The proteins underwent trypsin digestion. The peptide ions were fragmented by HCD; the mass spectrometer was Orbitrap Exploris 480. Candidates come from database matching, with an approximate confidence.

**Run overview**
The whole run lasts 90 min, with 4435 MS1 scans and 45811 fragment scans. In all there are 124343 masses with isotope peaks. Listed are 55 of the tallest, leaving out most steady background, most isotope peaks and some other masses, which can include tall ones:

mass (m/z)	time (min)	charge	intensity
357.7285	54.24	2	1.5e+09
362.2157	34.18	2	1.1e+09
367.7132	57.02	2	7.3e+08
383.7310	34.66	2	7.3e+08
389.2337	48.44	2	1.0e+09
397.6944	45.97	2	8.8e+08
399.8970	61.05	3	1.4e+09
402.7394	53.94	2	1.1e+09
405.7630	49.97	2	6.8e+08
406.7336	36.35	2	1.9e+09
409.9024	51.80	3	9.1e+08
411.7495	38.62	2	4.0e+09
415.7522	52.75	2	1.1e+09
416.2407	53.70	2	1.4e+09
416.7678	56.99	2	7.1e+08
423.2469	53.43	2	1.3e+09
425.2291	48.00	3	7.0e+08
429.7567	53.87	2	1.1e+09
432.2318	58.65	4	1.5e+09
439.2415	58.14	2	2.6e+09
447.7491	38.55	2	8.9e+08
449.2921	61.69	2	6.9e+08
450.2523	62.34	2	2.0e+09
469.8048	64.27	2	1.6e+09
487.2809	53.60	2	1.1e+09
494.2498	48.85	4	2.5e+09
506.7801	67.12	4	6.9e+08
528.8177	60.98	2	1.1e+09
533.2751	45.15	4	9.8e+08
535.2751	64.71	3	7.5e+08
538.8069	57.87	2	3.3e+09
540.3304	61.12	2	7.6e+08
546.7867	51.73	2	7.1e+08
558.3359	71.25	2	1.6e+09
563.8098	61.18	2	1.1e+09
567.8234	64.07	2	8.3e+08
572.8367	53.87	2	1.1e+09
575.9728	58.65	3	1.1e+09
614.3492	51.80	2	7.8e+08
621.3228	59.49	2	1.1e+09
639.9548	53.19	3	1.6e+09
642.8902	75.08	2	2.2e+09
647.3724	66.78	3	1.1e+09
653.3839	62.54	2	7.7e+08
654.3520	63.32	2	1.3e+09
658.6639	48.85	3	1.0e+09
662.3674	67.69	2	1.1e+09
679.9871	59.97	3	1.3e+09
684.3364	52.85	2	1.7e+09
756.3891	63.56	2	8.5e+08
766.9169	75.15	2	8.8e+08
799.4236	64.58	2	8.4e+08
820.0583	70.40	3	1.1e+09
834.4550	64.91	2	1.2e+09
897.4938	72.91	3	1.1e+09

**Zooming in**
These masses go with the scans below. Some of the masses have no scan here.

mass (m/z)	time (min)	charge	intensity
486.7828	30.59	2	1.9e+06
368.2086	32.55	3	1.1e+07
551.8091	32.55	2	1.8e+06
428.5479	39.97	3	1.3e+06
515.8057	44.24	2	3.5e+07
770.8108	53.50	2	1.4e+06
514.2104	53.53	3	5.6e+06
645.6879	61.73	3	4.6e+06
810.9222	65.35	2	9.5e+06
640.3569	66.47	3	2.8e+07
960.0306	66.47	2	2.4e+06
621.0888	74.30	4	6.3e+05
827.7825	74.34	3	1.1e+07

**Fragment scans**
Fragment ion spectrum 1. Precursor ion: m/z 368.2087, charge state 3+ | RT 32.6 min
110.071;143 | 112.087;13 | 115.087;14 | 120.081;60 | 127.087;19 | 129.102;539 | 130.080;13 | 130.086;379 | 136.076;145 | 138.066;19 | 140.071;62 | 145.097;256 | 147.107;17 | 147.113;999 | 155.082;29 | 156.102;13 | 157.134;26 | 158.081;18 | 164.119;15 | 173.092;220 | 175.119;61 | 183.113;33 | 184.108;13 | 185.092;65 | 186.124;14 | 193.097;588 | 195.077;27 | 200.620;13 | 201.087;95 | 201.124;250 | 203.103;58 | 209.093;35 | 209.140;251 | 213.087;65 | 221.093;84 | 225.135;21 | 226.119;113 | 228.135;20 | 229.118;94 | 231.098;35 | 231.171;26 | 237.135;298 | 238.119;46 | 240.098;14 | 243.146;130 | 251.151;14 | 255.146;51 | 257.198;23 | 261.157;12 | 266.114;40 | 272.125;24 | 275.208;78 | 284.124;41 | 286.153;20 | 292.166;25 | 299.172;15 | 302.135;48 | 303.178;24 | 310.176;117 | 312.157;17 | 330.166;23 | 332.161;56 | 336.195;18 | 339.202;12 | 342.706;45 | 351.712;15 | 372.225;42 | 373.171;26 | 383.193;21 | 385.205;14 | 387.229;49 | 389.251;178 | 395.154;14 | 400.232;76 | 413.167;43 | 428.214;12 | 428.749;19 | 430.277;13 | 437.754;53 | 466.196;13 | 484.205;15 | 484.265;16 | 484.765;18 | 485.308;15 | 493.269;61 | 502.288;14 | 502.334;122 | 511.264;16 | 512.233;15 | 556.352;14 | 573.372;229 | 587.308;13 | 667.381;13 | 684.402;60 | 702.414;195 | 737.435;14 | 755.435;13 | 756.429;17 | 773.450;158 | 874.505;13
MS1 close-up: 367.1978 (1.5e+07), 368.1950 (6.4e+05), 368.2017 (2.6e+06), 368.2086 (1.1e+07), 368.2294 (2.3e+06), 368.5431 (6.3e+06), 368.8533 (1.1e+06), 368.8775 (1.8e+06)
Peak labels: y1 at 147.113, y2 at 275.208, y3 at 389.251, y4 at 502.334, y5 at 573.372, y6 at 702.414, y6++ at 351.712, y7 at 773.450, y7++ at 387.229, y8 at 874.505, y8++ at 437.754, b2 at 229.118, b3 at 330.166, y1-H2O at 129.102, y1-NH3 at 130.086, y2-H2O at 257.198, y3-NH3 at 372.225, y4-NH3 at 485.308, y6-H2O at 684.402, y6-H2O++ at 342.706, y7-H2O at 755.435, y7-NH3 at 756.429, y8-H2O++ at 428.749, y9-H2O++ at 493.269, b3-H2O at 312.157, b4-H2O at 383.193, b5-H2O at 512.233, a2 at 201.124, TA-CO internal at 145.097, TA-H2O internal at 155.082, TA internal at 173.092, AE internal at 201.087, ET-CO internal at 203.103, ET-H2O internal at 213.087, IN internal at 228.135, ET internal at 231.098, NK internal at 243.146, AEA internal at 272.125, ETA-H2O internal at 284.124, AIN internal at 299.172, ETA internal at 302.135, TAEA internal at 373.171, EAIN internal at 428.214
Possible identities:
#1 VETAEAINKK	99%

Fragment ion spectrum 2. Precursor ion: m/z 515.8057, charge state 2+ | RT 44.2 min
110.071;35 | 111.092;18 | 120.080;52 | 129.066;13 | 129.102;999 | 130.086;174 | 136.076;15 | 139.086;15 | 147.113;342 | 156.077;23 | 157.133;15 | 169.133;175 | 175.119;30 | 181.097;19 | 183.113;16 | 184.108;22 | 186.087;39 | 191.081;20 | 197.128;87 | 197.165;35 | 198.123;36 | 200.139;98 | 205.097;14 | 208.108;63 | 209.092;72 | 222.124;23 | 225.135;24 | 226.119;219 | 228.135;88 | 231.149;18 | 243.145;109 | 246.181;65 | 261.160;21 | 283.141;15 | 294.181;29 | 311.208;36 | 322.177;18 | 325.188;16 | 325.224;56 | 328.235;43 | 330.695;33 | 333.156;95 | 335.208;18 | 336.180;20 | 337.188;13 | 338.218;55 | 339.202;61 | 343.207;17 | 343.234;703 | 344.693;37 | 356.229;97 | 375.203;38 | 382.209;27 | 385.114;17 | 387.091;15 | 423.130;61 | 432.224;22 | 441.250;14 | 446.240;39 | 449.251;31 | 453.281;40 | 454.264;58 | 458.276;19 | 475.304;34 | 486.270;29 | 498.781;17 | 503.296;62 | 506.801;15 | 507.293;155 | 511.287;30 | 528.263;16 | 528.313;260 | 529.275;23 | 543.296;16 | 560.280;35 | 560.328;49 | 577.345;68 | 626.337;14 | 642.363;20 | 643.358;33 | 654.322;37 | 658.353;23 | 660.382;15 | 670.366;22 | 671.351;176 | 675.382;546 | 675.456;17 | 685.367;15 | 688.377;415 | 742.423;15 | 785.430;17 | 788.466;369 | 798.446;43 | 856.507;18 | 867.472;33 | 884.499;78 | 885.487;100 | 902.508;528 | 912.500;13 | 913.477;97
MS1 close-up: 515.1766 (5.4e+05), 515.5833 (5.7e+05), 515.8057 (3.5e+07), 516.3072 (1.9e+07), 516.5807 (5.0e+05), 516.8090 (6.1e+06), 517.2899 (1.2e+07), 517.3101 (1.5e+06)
Peak labels: y1 at 147.113, y2 at 246.181, y3 at 343.234, y5 at 528.313, y6 at 675.382, y7 at 788.466, y8 at 902.508, b2 at 243.145, b3 at 356.229, b4 at 503.296, b6 at 688.377, b6++ at 344.693, b7 at 785.430, b8 at 884.499, y1-H2O at 129.102, y1-NH3 at 130.086, y3-H2O at 325.224, y4-H2O at 453.281, y4-NH3 at 454.264, y5-NH3 at 511.287, y6-NH3 at 658.353, y8-NH3 at 885.487, b2-H2O at 225.135, b2-NH3 at 226.119, b3-H2O at 338.218, b3-NH3 at 339.202, b4-NH3 at 486.270, b5-NH3 at 543.296, b6-H2O at 670.366, b6-NH3 at 671.351, b6-NH3++ at 336.180, b8-NH3 at 867.472, a3 at 328.235, a4 at 475.304, a6 at 660.382, a8 at 856.507, p-H2O++ at 506.801, p-NH3++ at 507.293, PV-CO internal at 169.133, GQ internal at 186.087, PV internal at 197.128, NI-CO internal at 200.139, FG internal at 205.097, NI internal at 228.135, IF internal at 261.160, GQP internal at 283.141, QPV internal at 325.188, FGQ internal at 333.156, NIF internal at 375.203, GQPV internal at 382.209, NIFG internal at 432.224, IFGQ internal at 446.240, imm F at 120.080
Possible identities:
#1 KNIFGQPVK	99%

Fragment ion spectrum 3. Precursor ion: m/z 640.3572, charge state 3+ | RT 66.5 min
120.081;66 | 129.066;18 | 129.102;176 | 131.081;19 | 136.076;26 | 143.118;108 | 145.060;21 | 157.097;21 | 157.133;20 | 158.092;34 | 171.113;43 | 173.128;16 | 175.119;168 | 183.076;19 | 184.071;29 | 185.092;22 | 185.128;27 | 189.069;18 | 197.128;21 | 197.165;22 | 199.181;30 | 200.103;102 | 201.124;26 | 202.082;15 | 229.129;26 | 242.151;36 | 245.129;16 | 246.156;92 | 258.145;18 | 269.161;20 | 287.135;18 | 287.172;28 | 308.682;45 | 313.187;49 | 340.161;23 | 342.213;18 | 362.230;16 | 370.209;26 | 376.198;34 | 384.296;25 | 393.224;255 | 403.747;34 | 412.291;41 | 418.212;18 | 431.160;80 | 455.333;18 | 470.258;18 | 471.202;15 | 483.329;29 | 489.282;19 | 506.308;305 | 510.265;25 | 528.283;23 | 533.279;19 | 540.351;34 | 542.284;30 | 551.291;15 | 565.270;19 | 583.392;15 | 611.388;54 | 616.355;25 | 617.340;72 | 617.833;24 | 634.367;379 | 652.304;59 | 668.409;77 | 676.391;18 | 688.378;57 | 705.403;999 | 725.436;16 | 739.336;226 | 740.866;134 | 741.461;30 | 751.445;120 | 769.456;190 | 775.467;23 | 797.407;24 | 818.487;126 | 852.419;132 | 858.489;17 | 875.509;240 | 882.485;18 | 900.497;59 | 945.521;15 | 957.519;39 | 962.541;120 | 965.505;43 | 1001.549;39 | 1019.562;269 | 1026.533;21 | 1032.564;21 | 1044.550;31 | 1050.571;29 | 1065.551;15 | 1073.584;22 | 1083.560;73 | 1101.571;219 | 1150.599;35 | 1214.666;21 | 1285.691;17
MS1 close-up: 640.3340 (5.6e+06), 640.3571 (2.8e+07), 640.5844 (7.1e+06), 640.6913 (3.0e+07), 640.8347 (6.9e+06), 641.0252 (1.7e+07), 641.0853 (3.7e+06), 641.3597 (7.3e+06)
Peak labels: y1 at 175.119, y2 at 246.156, y3 at 393.224, y4 at 506.308, y5 at 634.367, y6 at 705.403, y7 at 818.487, y8 at 875.509, y9 at 962.541, y10 at 1019.562, y11 at 1150.599, b4 at 412.291, b5 at 483.329, b6 at 540.351, b7 at 611.388, b8 at 668.409, b9 at 769.456, b10 at 900.497, b11 at 957.519, b12 at 1044.550, b13 at 1101.571, b13++ at 551.291, b14 at 1214.666, b15 at 1285.691, y1-NH3 at 158.092, y2-NH3 at 229.129, y3-NH3 at 376.198, y4-NH3 at 489.282, y5-NH3 at 617.340, y6-NH3 at 688.378, y8-NH3 at 858.489, y9-NH3 at 945.521, y10-H2O at 1001.549, b9-H2O at 751.445, b10-H2O at 882.485, b11-H2O++ at 470.258, b12-H2O at 1026.533, b13-H2O at 1083.560, b13-H2O++ at 542.284, a4 at 384.296, a5 at 455.333, a7 at 583.392, a9 at 741.461, a13 at 1073.584, AG internal at 129.066, IG-CO internal at 143.118, GS internal at 145.060, IA-CO internal at 157.133, IG internal at 171.113, GSG-H2O internal at 184.071, IA internal at 185.128, MG internal at 189.069, AQ internal at 200.103, GSG internal at 202.082, QI internal at 242.151, SGI internal at 258.145, GAGT internal at 287.135, IAQ internal at 313.187, GIAQ internal at 370.209, imm F at 120.081
Possible identities:
#1 KIGIAGAGTMGSGIAQIFAR	99%
Probable co-eluting peptide: KRPFFVTSSPSMDILISSNFER, charge 4, m/z 640.33; its peaks: y4 at 565.270, y5 at 652.304, b5 at 676.391, y6 at 739.336, y7 at 852.419, y8 at 965.505, b9 at 1050.571

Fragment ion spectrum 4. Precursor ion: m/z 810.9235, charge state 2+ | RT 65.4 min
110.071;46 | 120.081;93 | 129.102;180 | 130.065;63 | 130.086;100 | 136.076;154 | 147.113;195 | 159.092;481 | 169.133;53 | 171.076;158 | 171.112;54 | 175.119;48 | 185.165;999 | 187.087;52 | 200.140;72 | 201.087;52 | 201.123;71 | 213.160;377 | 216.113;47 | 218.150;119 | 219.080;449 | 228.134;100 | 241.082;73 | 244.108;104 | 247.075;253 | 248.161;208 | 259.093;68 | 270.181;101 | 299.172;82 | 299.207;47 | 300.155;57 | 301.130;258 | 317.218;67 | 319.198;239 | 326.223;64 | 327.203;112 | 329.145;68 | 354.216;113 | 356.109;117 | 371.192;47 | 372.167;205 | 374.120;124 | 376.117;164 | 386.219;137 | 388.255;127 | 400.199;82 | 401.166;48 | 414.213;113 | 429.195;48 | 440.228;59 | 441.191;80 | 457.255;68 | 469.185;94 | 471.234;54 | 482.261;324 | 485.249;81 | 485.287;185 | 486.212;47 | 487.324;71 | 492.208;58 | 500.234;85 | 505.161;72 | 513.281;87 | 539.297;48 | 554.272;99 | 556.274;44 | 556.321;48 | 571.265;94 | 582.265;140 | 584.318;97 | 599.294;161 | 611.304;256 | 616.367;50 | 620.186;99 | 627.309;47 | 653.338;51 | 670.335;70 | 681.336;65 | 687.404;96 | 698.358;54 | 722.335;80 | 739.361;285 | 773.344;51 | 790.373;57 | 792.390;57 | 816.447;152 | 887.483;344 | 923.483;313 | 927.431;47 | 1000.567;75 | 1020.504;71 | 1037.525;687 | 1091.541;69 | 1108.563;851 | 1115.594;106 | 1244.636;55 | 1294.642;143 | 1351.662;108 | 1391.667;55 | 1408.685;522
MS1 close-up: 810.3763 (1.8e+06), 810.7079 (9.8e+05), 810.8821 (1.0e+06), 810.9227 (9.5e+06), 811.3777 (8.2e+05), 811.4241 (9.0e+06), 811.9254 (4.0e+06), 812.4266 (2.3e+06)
Peak labels: y1 at 147.113, y2 at 248.161, y3 at 319.198, y4 at 482.261, y5 at 611.304, y6 at 739.361, y8 at 923.483, y9 at 1037.525, y10 at 1108.563, y11 at 1294.642, y12 at 1351.662, y13 at 1408.685, b2 at 213.160, b3 at 270.181, b4 at 327.203, b5 at 513.281, b6 at 584.318, b7 at 698.358, y1-H2O at 129.102, y1-NH3 at 130.086, y6-NH3 at 722.335, y7-H2O at 792.390, y9-NH3 at 1020.504, y10-NH3 at 1091.541, y13-NH3 at 1391.667, b7-NH3 at 681.336, a2 at 185.165, a4 at 299.207, a5 at 485.287, a6 at 556.321, LG internal at 171.112, NI-CO internal at 200.140, GW-CO internal at 216.113, NI internal at 228.134, GW internal at 244.108, ANI internal at 299.172, GGW internal at 301.130, AQE internal at 329.145, WAN internal at 372.167, LGGW internal at 414.213, WANI internal at 485.249, AQEY internal at 492.208, imm Y at 136.076, imm W at 159.092
Possible identities:
#1 VLGGWANIAQEYATK	99%
Probable co-eluting peptide: DMEEDIAEAEVAVAK, charge 2, m/z 810.38; its peaks: y2 at 218.150, b2 at 247.075, y3 at 317.218, b3 at 376.117, y4 at 388.255, y5 at 487.324, b4 at 505.161, y6 at 616.367, b5 at 620.186, y7 at 687.404, y8 at 816.447, y9 at 887.483, y10 at 1000.567, y11 at 1115.594, y12 at 1244.636

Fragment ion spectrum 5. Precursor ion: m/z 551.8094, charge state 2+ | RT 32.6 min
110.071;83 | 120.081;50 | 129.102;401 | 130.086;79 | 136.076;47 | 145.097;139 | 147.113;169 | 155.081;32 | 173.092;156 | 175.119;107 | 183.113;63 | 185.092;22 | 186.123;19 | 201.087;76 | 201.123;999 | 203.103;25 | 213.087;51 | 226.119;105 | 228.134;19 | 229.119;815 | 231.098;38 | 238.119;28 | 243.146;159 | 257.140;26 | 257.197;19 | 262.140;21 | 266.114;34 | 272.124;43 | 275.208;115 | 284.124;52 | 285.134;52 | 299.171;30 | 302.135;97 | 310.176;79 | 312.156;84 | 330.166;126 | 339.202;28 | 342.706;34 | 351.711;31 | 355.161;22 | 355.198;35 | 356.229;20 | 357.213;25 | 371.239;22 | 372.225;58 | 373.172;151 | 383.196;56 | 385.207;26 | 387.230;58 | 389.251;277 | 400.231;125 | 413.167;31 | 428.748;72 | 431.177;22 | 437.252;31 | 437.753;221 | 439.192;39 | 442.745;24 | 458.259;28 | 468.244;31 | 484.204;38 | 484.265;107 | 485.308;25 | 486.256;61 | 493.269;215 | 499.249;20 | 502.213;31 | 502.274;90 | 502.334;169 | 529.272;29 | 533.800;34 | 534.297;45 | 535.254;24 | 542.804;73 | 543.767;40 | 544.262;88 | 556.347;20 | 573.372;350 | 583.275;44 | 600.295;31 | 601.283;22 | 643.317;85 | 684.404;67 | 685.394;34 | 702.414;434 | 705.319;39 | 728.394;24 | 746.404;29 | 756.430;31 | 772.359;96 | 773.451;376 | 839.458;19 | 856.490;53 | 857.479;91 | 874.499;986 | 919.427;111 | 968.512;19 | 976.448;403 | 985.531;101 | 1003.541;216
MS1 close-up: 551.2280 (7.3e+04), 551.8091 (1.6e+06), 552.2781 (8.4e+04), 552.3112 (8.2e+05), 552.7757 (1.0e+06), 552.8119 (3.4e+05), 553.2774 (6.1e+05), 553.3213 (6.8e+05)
Same neutral mass as scan 1, in a different charge state and at about the same time. Shared peaks include that scan's y4, y5, y6, y6++, y7, y7++, y8 and y8++.
Peak labels: y1 at 147.113, y2 at 275.208, y3 at 389.251, y4 at 502.334, y5 at 573.372, y6 at 702.414, y6++ at 351.711, y7 at 773.451, y7++ at 387.230, y8 at 874.499, y8++ at 437.753, y9 at 1003.541, y9++ at 502.274, b2 at 229.119, b3 at 330.166, b6 at 601.283, y1-H2O at 129.102, y1-NH3 at 130.086, y2-H2O at 257.197, y3-H2O at 371.239, y3-NH3 at 372.225, y4-NH3 at 485.308, y5-NH3 at 556.347, y6-H2O at 684.404, y6-NH3 at 685.394, y6-H2O++ at 342.706, y7-NH3 at 756.430, y8-H2O at 856.490, y8-NH3 at 857.479, y8-H2O++ at 428.748, y9-H2O at 985.531, y9-H2O++ at 493.269, b3-H2O at 312.156, b4-H2O at 383.196, b6-H2O at 583.275, a2 at 201.123, p-H2O++ at 542.804, TA-CO internal at 145.097, TA-H2O internal at 155.081, TA internal at 173.092, AE internal at 201.087, ET-CO internal at 203.103, ET-H2O internal at 213.087, IN internal at 228.134, ET internal at 231.098, NK internal at 243.146, AEA internal at 272.124, ETA-H2O internal at 284.124, AIN internal at 299.171, ETA internal at 302.135, INK internal at 356.229, TAEA internal at 373.172, AEAI internal at 385.207, ETAE internal at 431.177
Possible identities:
#1 VETAEAINKK	99%

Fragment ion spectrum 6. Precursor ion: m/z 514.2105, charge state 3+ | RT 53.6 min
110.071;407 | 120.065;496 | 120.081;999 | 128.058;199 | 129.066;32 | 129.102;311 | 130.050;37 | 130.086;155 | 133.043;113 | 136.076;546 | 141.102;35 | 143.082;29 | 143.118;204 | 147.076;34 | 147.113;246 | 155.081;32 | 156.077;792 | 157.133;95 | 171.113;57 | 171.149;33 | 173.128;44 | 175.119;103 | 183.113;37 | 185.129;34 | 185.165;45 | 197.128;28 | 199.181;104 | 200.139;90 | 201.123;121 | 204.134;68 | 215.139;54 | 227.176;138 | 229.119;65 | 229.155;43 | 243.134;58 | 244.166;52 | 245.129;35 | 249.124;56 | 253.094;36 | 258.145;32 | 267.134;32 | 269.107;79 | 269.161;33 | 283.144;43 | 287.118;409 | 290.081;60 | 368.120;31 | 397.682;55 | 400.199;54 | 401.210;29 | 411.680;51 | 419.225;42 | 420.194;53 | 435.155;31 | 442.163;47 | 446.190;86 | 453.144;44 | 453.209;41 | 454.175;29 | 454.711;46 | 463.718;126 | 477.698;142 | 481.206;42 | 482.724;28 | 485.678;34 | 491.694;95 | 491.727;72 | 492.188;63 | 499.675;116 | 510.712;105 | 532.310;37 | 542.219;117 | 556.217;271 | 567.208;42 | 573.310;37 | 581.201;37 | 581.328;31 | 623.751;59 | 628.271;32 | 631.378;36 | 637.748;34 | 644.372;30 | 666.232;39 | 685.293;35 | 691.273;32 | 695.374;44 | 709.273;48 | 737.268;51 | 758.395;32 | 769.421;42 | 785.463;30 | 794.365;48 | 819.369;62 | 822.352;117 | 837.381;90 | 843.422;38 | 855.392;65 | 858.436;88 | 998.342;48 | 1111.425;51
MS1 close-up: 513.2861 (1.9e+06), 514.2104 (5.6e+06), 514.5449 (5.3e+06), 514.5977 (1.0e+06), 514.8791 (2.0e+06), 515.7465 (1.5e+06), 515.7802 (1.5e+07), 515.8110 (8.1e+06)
Peak labels: y1 at 120.065, y2 at 267.134, b2 at 229.119, b4 at 481.206, b5 at 628.271, b6 at 685.293, b7 at 822.352, b7++ at 411.680, b8++ at 491.694, b9 at 1111.425, b9++ at 556.217, b10++ at 637.748, y2-H2O at 249.124, a2 at 201.123, a4 at 453.209, DDH internal at 368.120, C[Carbamidomethyl]EY internal at 453.144, imm H at 110.071, imm F at 120.081, imm C(cam) at 133.043, imm Y at 136.076
Possible identities:
#1 IDDHFGHC[Carbamidomethyl]EYFT	99%

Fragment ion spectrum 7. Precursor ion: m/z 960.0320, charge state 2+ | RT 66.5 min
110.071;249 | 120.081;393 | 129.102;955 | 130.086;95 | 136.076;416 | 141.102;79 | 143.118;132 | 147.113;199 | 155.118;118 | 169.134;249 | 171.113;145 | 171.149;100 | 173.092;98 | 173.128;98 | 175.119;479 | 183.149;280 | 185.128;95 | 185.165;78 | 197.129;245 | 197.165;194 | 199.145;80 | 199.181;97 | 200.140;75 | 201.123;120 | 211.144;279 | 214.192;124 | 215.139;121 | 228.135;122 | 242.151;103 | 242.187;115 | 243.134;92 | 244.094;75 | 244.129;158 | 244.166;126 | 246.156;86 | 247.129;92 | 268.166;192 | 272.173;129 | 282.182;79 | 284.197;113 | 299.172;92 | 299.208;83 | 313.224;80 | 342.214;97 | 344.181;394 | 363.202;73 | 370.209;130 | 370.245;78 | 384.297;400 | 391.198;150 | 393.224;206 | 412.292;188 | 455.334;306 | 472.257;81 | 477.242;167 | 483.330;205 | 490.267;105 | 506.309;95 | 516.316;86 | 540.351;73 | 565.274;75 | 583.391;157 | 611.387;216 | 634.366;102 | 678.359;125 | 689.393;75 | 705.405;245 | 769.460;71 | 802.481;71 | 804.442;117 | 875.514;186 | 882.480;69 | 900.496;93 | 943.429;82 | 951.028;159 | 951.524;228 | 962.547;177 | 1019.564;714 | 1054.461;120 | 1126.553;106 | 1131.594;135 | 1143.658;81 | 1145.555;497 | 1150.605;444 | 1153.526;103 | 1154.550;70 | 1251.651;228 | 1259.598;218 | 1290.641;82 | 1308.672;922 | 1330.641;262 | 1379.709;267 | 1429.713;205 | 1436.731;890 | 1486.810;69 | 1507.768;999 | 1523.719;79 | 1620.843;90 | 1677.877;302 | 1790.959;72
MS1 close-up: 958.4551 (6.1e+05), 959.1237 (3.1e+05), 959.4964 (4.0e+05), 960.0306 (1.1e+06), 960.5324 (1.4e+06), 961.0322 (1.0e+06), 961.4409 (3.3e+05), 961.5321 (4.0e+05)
Same neutral mass as scan 3, in a different charge state and at about the same time. Shared peaks include scan 3's y3, y4, y5, y6, y8, y9, y10 and y11.
Peak labels: y1 at 175.119, y2 at 246.156, y3 at 393.224, y4 at 506.309, y5 at 634.366, y6 at 705.405, y8 at 875.514, y9 at 962.547, y10 at 1019.564, y11 at 1150.605, y12 at 1251.651, y13 at 1308.672, y14 at 1379.709, y15 at 1436.731, y16 at 1507.768, y17 at 1620.843, y18 at 1677.877, y19 at 1790.959, b2 at 242.187, b3 at 299.208, b4 at 412.292, b5 at 483.330, b6 at 540.351, b7 at 611.387, b9 at 769.460, b10 at 900.496, b3-NH3 at 282.182, b10-H2O at 882.480, a2 at 214.192, a4 at 384.297, a5 at 455.334, a7 at 583.391, p-H2O++ at 951.028, p-NH3++ at 951.524, IG-CO internal at 143.118, IG internal at 171.113, IA internal at 185.128, QI internal at 242.151, IGI internal at 284.197, GIAG internal at 299.172, GIAQ internal at 370.209, imm F at 120.081
Possible identities:
#1 KIGIAGAGTMGSGIAQIFAR	99%
Probable co-eluting peptide: TAAFVVANPEDTGIFNPR, charge 2, m/z 959.99; its peaks: b2 at 173.092, b3 at 244.129, y2 at 272.173, b4 at 391.198, b5 at 490.267, y7 at 804.442, y10 at 1145.555, y11 at 1259.598, y12 at 1330.641, y13 at 1429.713

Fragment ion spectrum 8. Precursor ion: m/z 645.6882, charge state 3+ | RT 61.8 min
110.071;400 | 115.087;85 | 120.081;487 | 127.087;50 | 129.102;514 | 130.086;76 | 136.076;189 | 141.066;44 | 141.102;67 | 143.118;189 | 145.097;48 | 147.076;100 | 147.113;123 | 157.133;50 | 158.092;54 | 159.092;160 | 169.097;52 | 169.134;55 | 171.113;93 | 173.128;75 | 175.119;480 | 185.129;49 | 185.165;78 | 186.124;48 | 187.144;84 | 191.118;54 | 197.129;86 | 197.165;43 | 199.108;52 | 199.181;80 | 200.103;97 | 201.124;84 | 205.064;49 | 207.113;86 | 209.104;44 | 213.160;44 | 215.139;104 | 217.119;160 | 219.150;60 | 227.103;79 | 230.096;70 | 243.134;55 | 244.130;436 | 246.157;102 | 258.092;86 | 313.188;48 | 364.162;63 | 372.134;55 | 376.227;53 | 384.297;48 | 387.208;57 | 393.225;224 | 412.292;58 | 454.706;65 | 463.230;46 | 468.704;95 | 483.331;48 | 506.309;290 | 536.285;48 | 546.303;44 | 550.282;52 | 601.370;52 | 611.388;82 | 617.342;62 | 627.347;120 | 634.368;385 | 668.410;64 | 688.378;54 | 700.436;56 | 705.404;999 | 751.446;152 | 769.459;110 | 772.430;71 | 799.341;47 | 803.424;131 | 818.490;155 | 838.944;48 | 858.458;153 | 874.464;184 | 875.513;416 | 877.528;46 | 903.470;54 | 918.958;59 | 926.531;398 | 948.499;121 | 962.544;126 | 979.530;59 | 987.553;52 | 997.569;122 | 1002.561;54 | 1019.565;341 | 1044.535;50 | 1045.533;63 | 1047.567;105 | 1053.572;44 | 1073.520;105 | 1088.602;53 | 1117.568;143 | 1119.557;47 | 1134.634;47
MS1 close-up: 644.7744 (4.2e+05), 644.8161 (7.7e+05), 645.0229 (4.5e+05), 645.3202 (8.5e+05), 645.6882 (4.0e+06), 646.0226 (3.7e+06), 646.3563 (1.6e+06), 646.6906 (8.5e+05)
Compared with scan 3, the neutral mass is about 15.99 Da heavier. The peaks in common include scan 3's y3, y4, y5, y6, y7, y8, y9 and y10. Shifted by that mass: that scan's b13 to 1117.568.
Peak labels: y1 at 175.119, y2 at 246.157, y3 at 393.225, y4 at 506.309, y5 at 634.368, y6 at 705.404, y7 at 818.490, y8 at 875.513, y9 at 962.544, y10 at 1019.565, b4 at 412.292, b5 at 483.331, b7 at 611.388, b8 at 668.410, b9 at 769.459, b13 at 1117.568, y1-NH3 at 158.092, y5-NH3 at 617.342, y6-NH3 at 688.378, b3-H2O++ at 141.102, b9-H2O at 751.446, b9-H2O++ at 376.227, b13-CH4SO at 1053.572, b13-H2O++ at 550.282, a4 at 384.297, IG-CO internal at 143.118, IA-CO internal at 157.133, IG internal at 171.113, IA internal at 185.129, AQ internal at 200.103, M[Oxidation]G internal at 205.064, IAQ internal at 313.188, imm F at 120.081
Possible identities:
#1 KIGIAGAGTM[Oxidation]GSGIAQIFAR	99%

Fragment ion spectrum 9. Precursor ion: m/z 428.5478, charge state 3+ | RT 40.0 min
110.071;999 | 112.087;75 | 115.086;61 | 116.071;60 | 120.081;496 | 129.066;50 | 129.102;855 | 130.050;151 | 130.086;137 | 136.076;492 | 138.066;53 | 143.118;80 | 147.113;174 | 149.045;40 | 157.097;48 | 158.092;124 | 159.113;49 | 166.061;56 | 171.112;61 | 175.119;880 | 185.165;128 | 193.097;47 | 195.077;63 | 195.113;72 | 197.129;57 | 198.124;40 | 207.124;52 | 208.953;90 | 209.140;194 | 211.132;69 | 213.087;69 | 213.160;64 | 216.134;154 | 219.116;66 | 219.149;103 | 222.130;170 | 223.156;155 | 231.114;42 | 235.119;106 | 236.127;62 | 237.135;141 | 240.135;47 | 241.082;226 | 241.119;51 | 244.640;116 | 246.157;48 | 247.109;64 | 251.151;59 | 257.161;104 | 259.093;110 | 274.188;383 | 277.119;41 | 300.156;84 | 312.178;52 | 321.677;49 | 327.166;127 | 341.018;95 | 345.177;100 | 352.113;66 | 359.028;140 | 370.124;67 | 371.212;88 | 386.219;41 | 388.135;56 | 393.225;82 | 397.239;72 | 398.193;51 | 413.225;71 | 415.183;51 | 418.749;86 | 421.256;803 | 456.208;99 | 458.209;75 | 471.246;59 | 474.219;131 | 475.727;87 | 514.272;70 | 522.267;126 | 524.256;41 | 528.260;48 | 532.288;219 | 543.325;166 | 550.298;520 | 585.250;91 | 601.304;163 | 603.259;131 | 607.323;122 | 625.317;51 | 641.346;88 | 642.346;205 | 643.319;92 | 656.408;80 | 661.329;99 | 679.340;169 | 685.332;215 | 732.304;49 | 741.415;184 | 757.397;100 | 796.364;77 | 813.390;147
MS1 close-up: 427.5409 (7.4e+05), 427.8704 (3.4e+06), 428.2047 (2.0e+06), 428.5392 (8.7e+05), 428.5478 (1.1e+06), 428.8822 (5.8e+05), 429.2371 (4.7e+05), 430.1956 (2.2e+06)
Peak labels: y1 at 175.119, y2 at 246.157, y3 at 393.225, y4 at 522.267, y5 at 685.332, y6 at 813.390, y7++ at 475.727, y8++ at 524.256, b2 at 237.135, b4 at 471.246, b4++ at 236.127, b5++ at 300.156, y1-NH3 at 158.092, y6-NH3 at 796.364, y6-H2O++ at 398.193, a2 at 209.140, imm H at 110.071, imm R-NH3 at 112.087, imm F at 120.081, imm Y at 136.076
Possible identities:
#1 HVPHQYEFAR	99%

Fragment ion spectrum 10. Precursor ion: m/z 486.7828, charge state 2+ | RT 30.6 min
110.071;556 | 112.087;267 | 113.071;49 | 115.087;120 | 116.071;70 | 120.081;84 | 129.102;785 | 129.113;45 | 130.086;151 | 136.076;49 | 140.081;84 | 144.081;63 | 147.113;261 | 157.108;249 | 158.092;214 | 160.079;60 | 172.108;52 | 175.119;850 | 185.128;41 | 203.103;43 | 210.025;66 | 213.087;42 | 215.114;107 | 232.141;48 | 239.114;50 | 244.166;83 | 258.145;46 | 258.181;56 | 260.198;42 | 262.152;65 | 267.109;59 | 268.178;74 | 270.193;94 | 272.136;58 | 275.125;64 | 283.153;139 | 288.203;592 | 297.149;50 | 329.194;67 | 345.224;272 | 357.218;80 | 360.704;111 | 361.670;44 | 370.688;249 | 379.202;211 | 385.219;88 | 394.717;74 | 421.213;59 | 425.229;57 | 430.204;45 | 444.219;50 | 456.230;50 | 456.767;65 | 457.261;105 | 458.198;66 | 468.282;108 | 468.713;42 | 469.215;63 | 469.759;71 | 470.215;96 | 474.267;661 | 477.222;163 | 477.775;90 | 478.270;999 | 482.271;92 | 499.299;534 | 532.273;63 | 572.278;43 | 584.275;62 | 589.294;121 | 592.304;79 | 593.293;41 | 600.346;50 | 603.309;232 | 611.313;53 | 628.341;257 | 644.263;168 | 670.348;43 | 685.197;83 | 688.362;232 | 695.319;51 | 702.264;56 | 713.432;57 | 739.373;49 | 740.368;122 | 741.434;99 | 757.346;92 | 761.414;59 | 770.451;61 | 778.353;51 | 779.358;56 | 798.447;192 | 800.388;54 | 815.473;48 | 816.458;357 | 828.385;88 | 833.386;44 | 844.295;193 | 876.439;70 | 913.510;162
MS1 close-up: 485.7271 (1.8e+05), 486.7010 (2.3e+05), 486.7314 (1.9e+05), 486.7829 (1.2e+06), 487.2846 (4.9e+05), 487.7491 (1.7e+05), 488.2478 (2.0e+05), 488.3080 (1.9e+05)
Peak labels: y1 at 175.119, y2 at 232.141, y3 at 345.224, y7 at 816.458, b5 at 628.341, b7 at 798.447, y1-H2O at 157.108, y1-NH3 at 158.092, y2-NH3 at 215.114, b4-H2O at 482.271, b5-NH3 at 611.313, a1 at 129.113, a5 at 600.346, a7 at 770.451, p-H2O++ at 477.775, p-NH3++ at 478.270, imm R-NH3 at 112.087
Possible identities:
#1 RTLEQIGR	50%
#2 RTLQEIGR	5%

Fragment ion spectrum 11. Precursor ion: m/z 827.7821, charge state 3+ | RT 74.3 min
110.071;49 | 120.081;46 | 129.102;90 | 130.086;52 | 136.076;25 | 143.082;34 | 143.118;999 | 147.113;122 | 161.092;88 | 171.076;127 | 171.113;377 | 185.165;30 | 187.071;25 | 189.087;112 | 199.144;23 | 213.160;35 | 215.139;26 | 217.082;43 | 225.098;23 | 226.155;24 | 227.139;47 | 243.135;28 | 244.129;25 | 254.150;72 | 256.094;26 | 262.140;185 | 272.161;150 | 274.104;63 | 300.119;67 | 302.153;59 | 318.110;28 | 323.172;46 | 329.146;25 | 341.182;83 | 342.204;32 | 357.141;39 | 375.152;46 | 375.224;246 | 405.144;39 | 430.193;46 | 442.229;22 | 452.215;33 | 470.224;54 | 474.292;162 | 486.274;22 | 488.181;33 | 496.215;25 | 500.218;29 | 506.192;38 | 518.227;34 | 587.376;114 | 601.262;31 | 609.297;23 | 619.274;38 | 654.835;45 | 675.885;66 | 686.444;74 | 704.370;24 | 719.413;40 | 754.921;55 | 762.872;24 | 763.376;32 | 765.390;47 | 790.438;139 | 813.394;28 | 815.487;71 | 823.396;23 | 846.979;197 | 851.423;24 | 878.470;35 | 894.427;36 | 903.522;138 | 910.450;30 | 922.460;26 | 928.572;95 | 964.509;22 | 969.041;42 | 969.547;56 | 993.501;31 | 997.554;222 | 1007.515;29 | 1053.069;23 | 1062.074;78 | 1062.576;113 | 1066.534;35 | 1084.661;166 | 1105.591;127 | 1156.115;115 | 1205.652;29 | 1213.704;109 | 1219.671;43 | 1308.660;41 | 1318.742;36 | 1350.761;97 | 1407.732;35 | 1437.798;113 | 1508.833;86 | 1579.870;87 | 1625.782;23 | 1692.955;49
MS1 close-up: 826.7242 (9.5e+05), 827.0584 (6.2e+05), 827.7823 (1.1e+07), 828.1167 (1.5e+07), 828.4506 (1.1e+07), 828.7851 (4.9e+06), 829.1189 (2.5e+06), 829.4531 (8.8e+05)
Peak labels: y1 at 147.113, y2 at 262.140, y3 at 375.224, y4 at 474.292, y5 at 587.376, y6 at 686.444, y7 at 815.487, y8 at 928.572, y10 at 1084.661, y11 at 1213.704, y12 at 1350.761, y12++ at 675.885, y13 at 1437.798, y14 at 1508.833, y14++ at 754.921, y15 at 1579.870, y15++ at 790.438, y16 at 1692.955, y16++ at 846.979, y17++ at 903.522, y18++ at 969.041, y19++ at 997.554, y20++ at 1062.074, y21++ at 1105.591, y22++ at 1156.115, b2 at 171.113, b3 at 272.161, y1-H2O at 129.102, y1-NH3 at 130.086, y2-H2O at 244.129, y20-H2O++ at 1053.069, b3-H2O at 254.150, b4-H2O at 341.182, b5-H2O at 470.224, a2 at 143.118, AA internal at 143.082, TS-CO internal at 161.092, TS-H2O internal at 171.076, VL-CO internal at 185.165, EG internal at 187.071, TS internal at 189.087, VL internal at 213.160, IT internal at 215.139, SE internal at 217.082, SH internal at 225.098, LE internal at 243.135, SEG-H2O internal at 256.094, SEG internal at 274.104, GMI internal at 302.153, EGM internal at 318.110, VLE internal at 342.204, TSEG internal at 375.152, SEGM internal at 405.144, imm H at 110.071, y18++ isotope at 969.547, y20++ isotope at 1062.576
Possible identities:
#1 GITSEGMILAASHEGVLEVLVLDK	99%

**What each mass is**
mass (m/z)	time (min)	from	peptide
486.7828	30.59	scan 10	RTLEQIGR (uncertain)
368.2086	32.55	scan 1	VETAEAINKK
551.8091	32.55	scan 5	VETAEAINKK
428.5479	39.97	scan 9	HVPHQYEFAR
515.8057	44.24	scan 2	KNIFGQPVK
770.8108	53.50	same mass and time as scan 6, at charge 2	IDDHFGHC[Carbamidomethyl]EYFT
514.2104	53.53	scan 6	IDDHFGHC[Carbamidomethyl]EYFT
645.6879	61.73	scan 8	KIGIAGAGTM[Oxidation]GSGIAQIFAR
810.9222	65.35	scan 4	VLGGWANIAQEYATK
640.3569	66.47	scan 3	KIGIAGAGTMGSGIAQIFAR
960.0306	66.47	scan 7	KIGIAGAGTMGSGIAQIFAR
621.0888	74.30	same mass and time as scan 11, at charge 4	GITSEGMILAASHEGVLEVLVLDK
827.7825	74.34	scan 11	GITSEGMILAASHEGVLEVLVLDK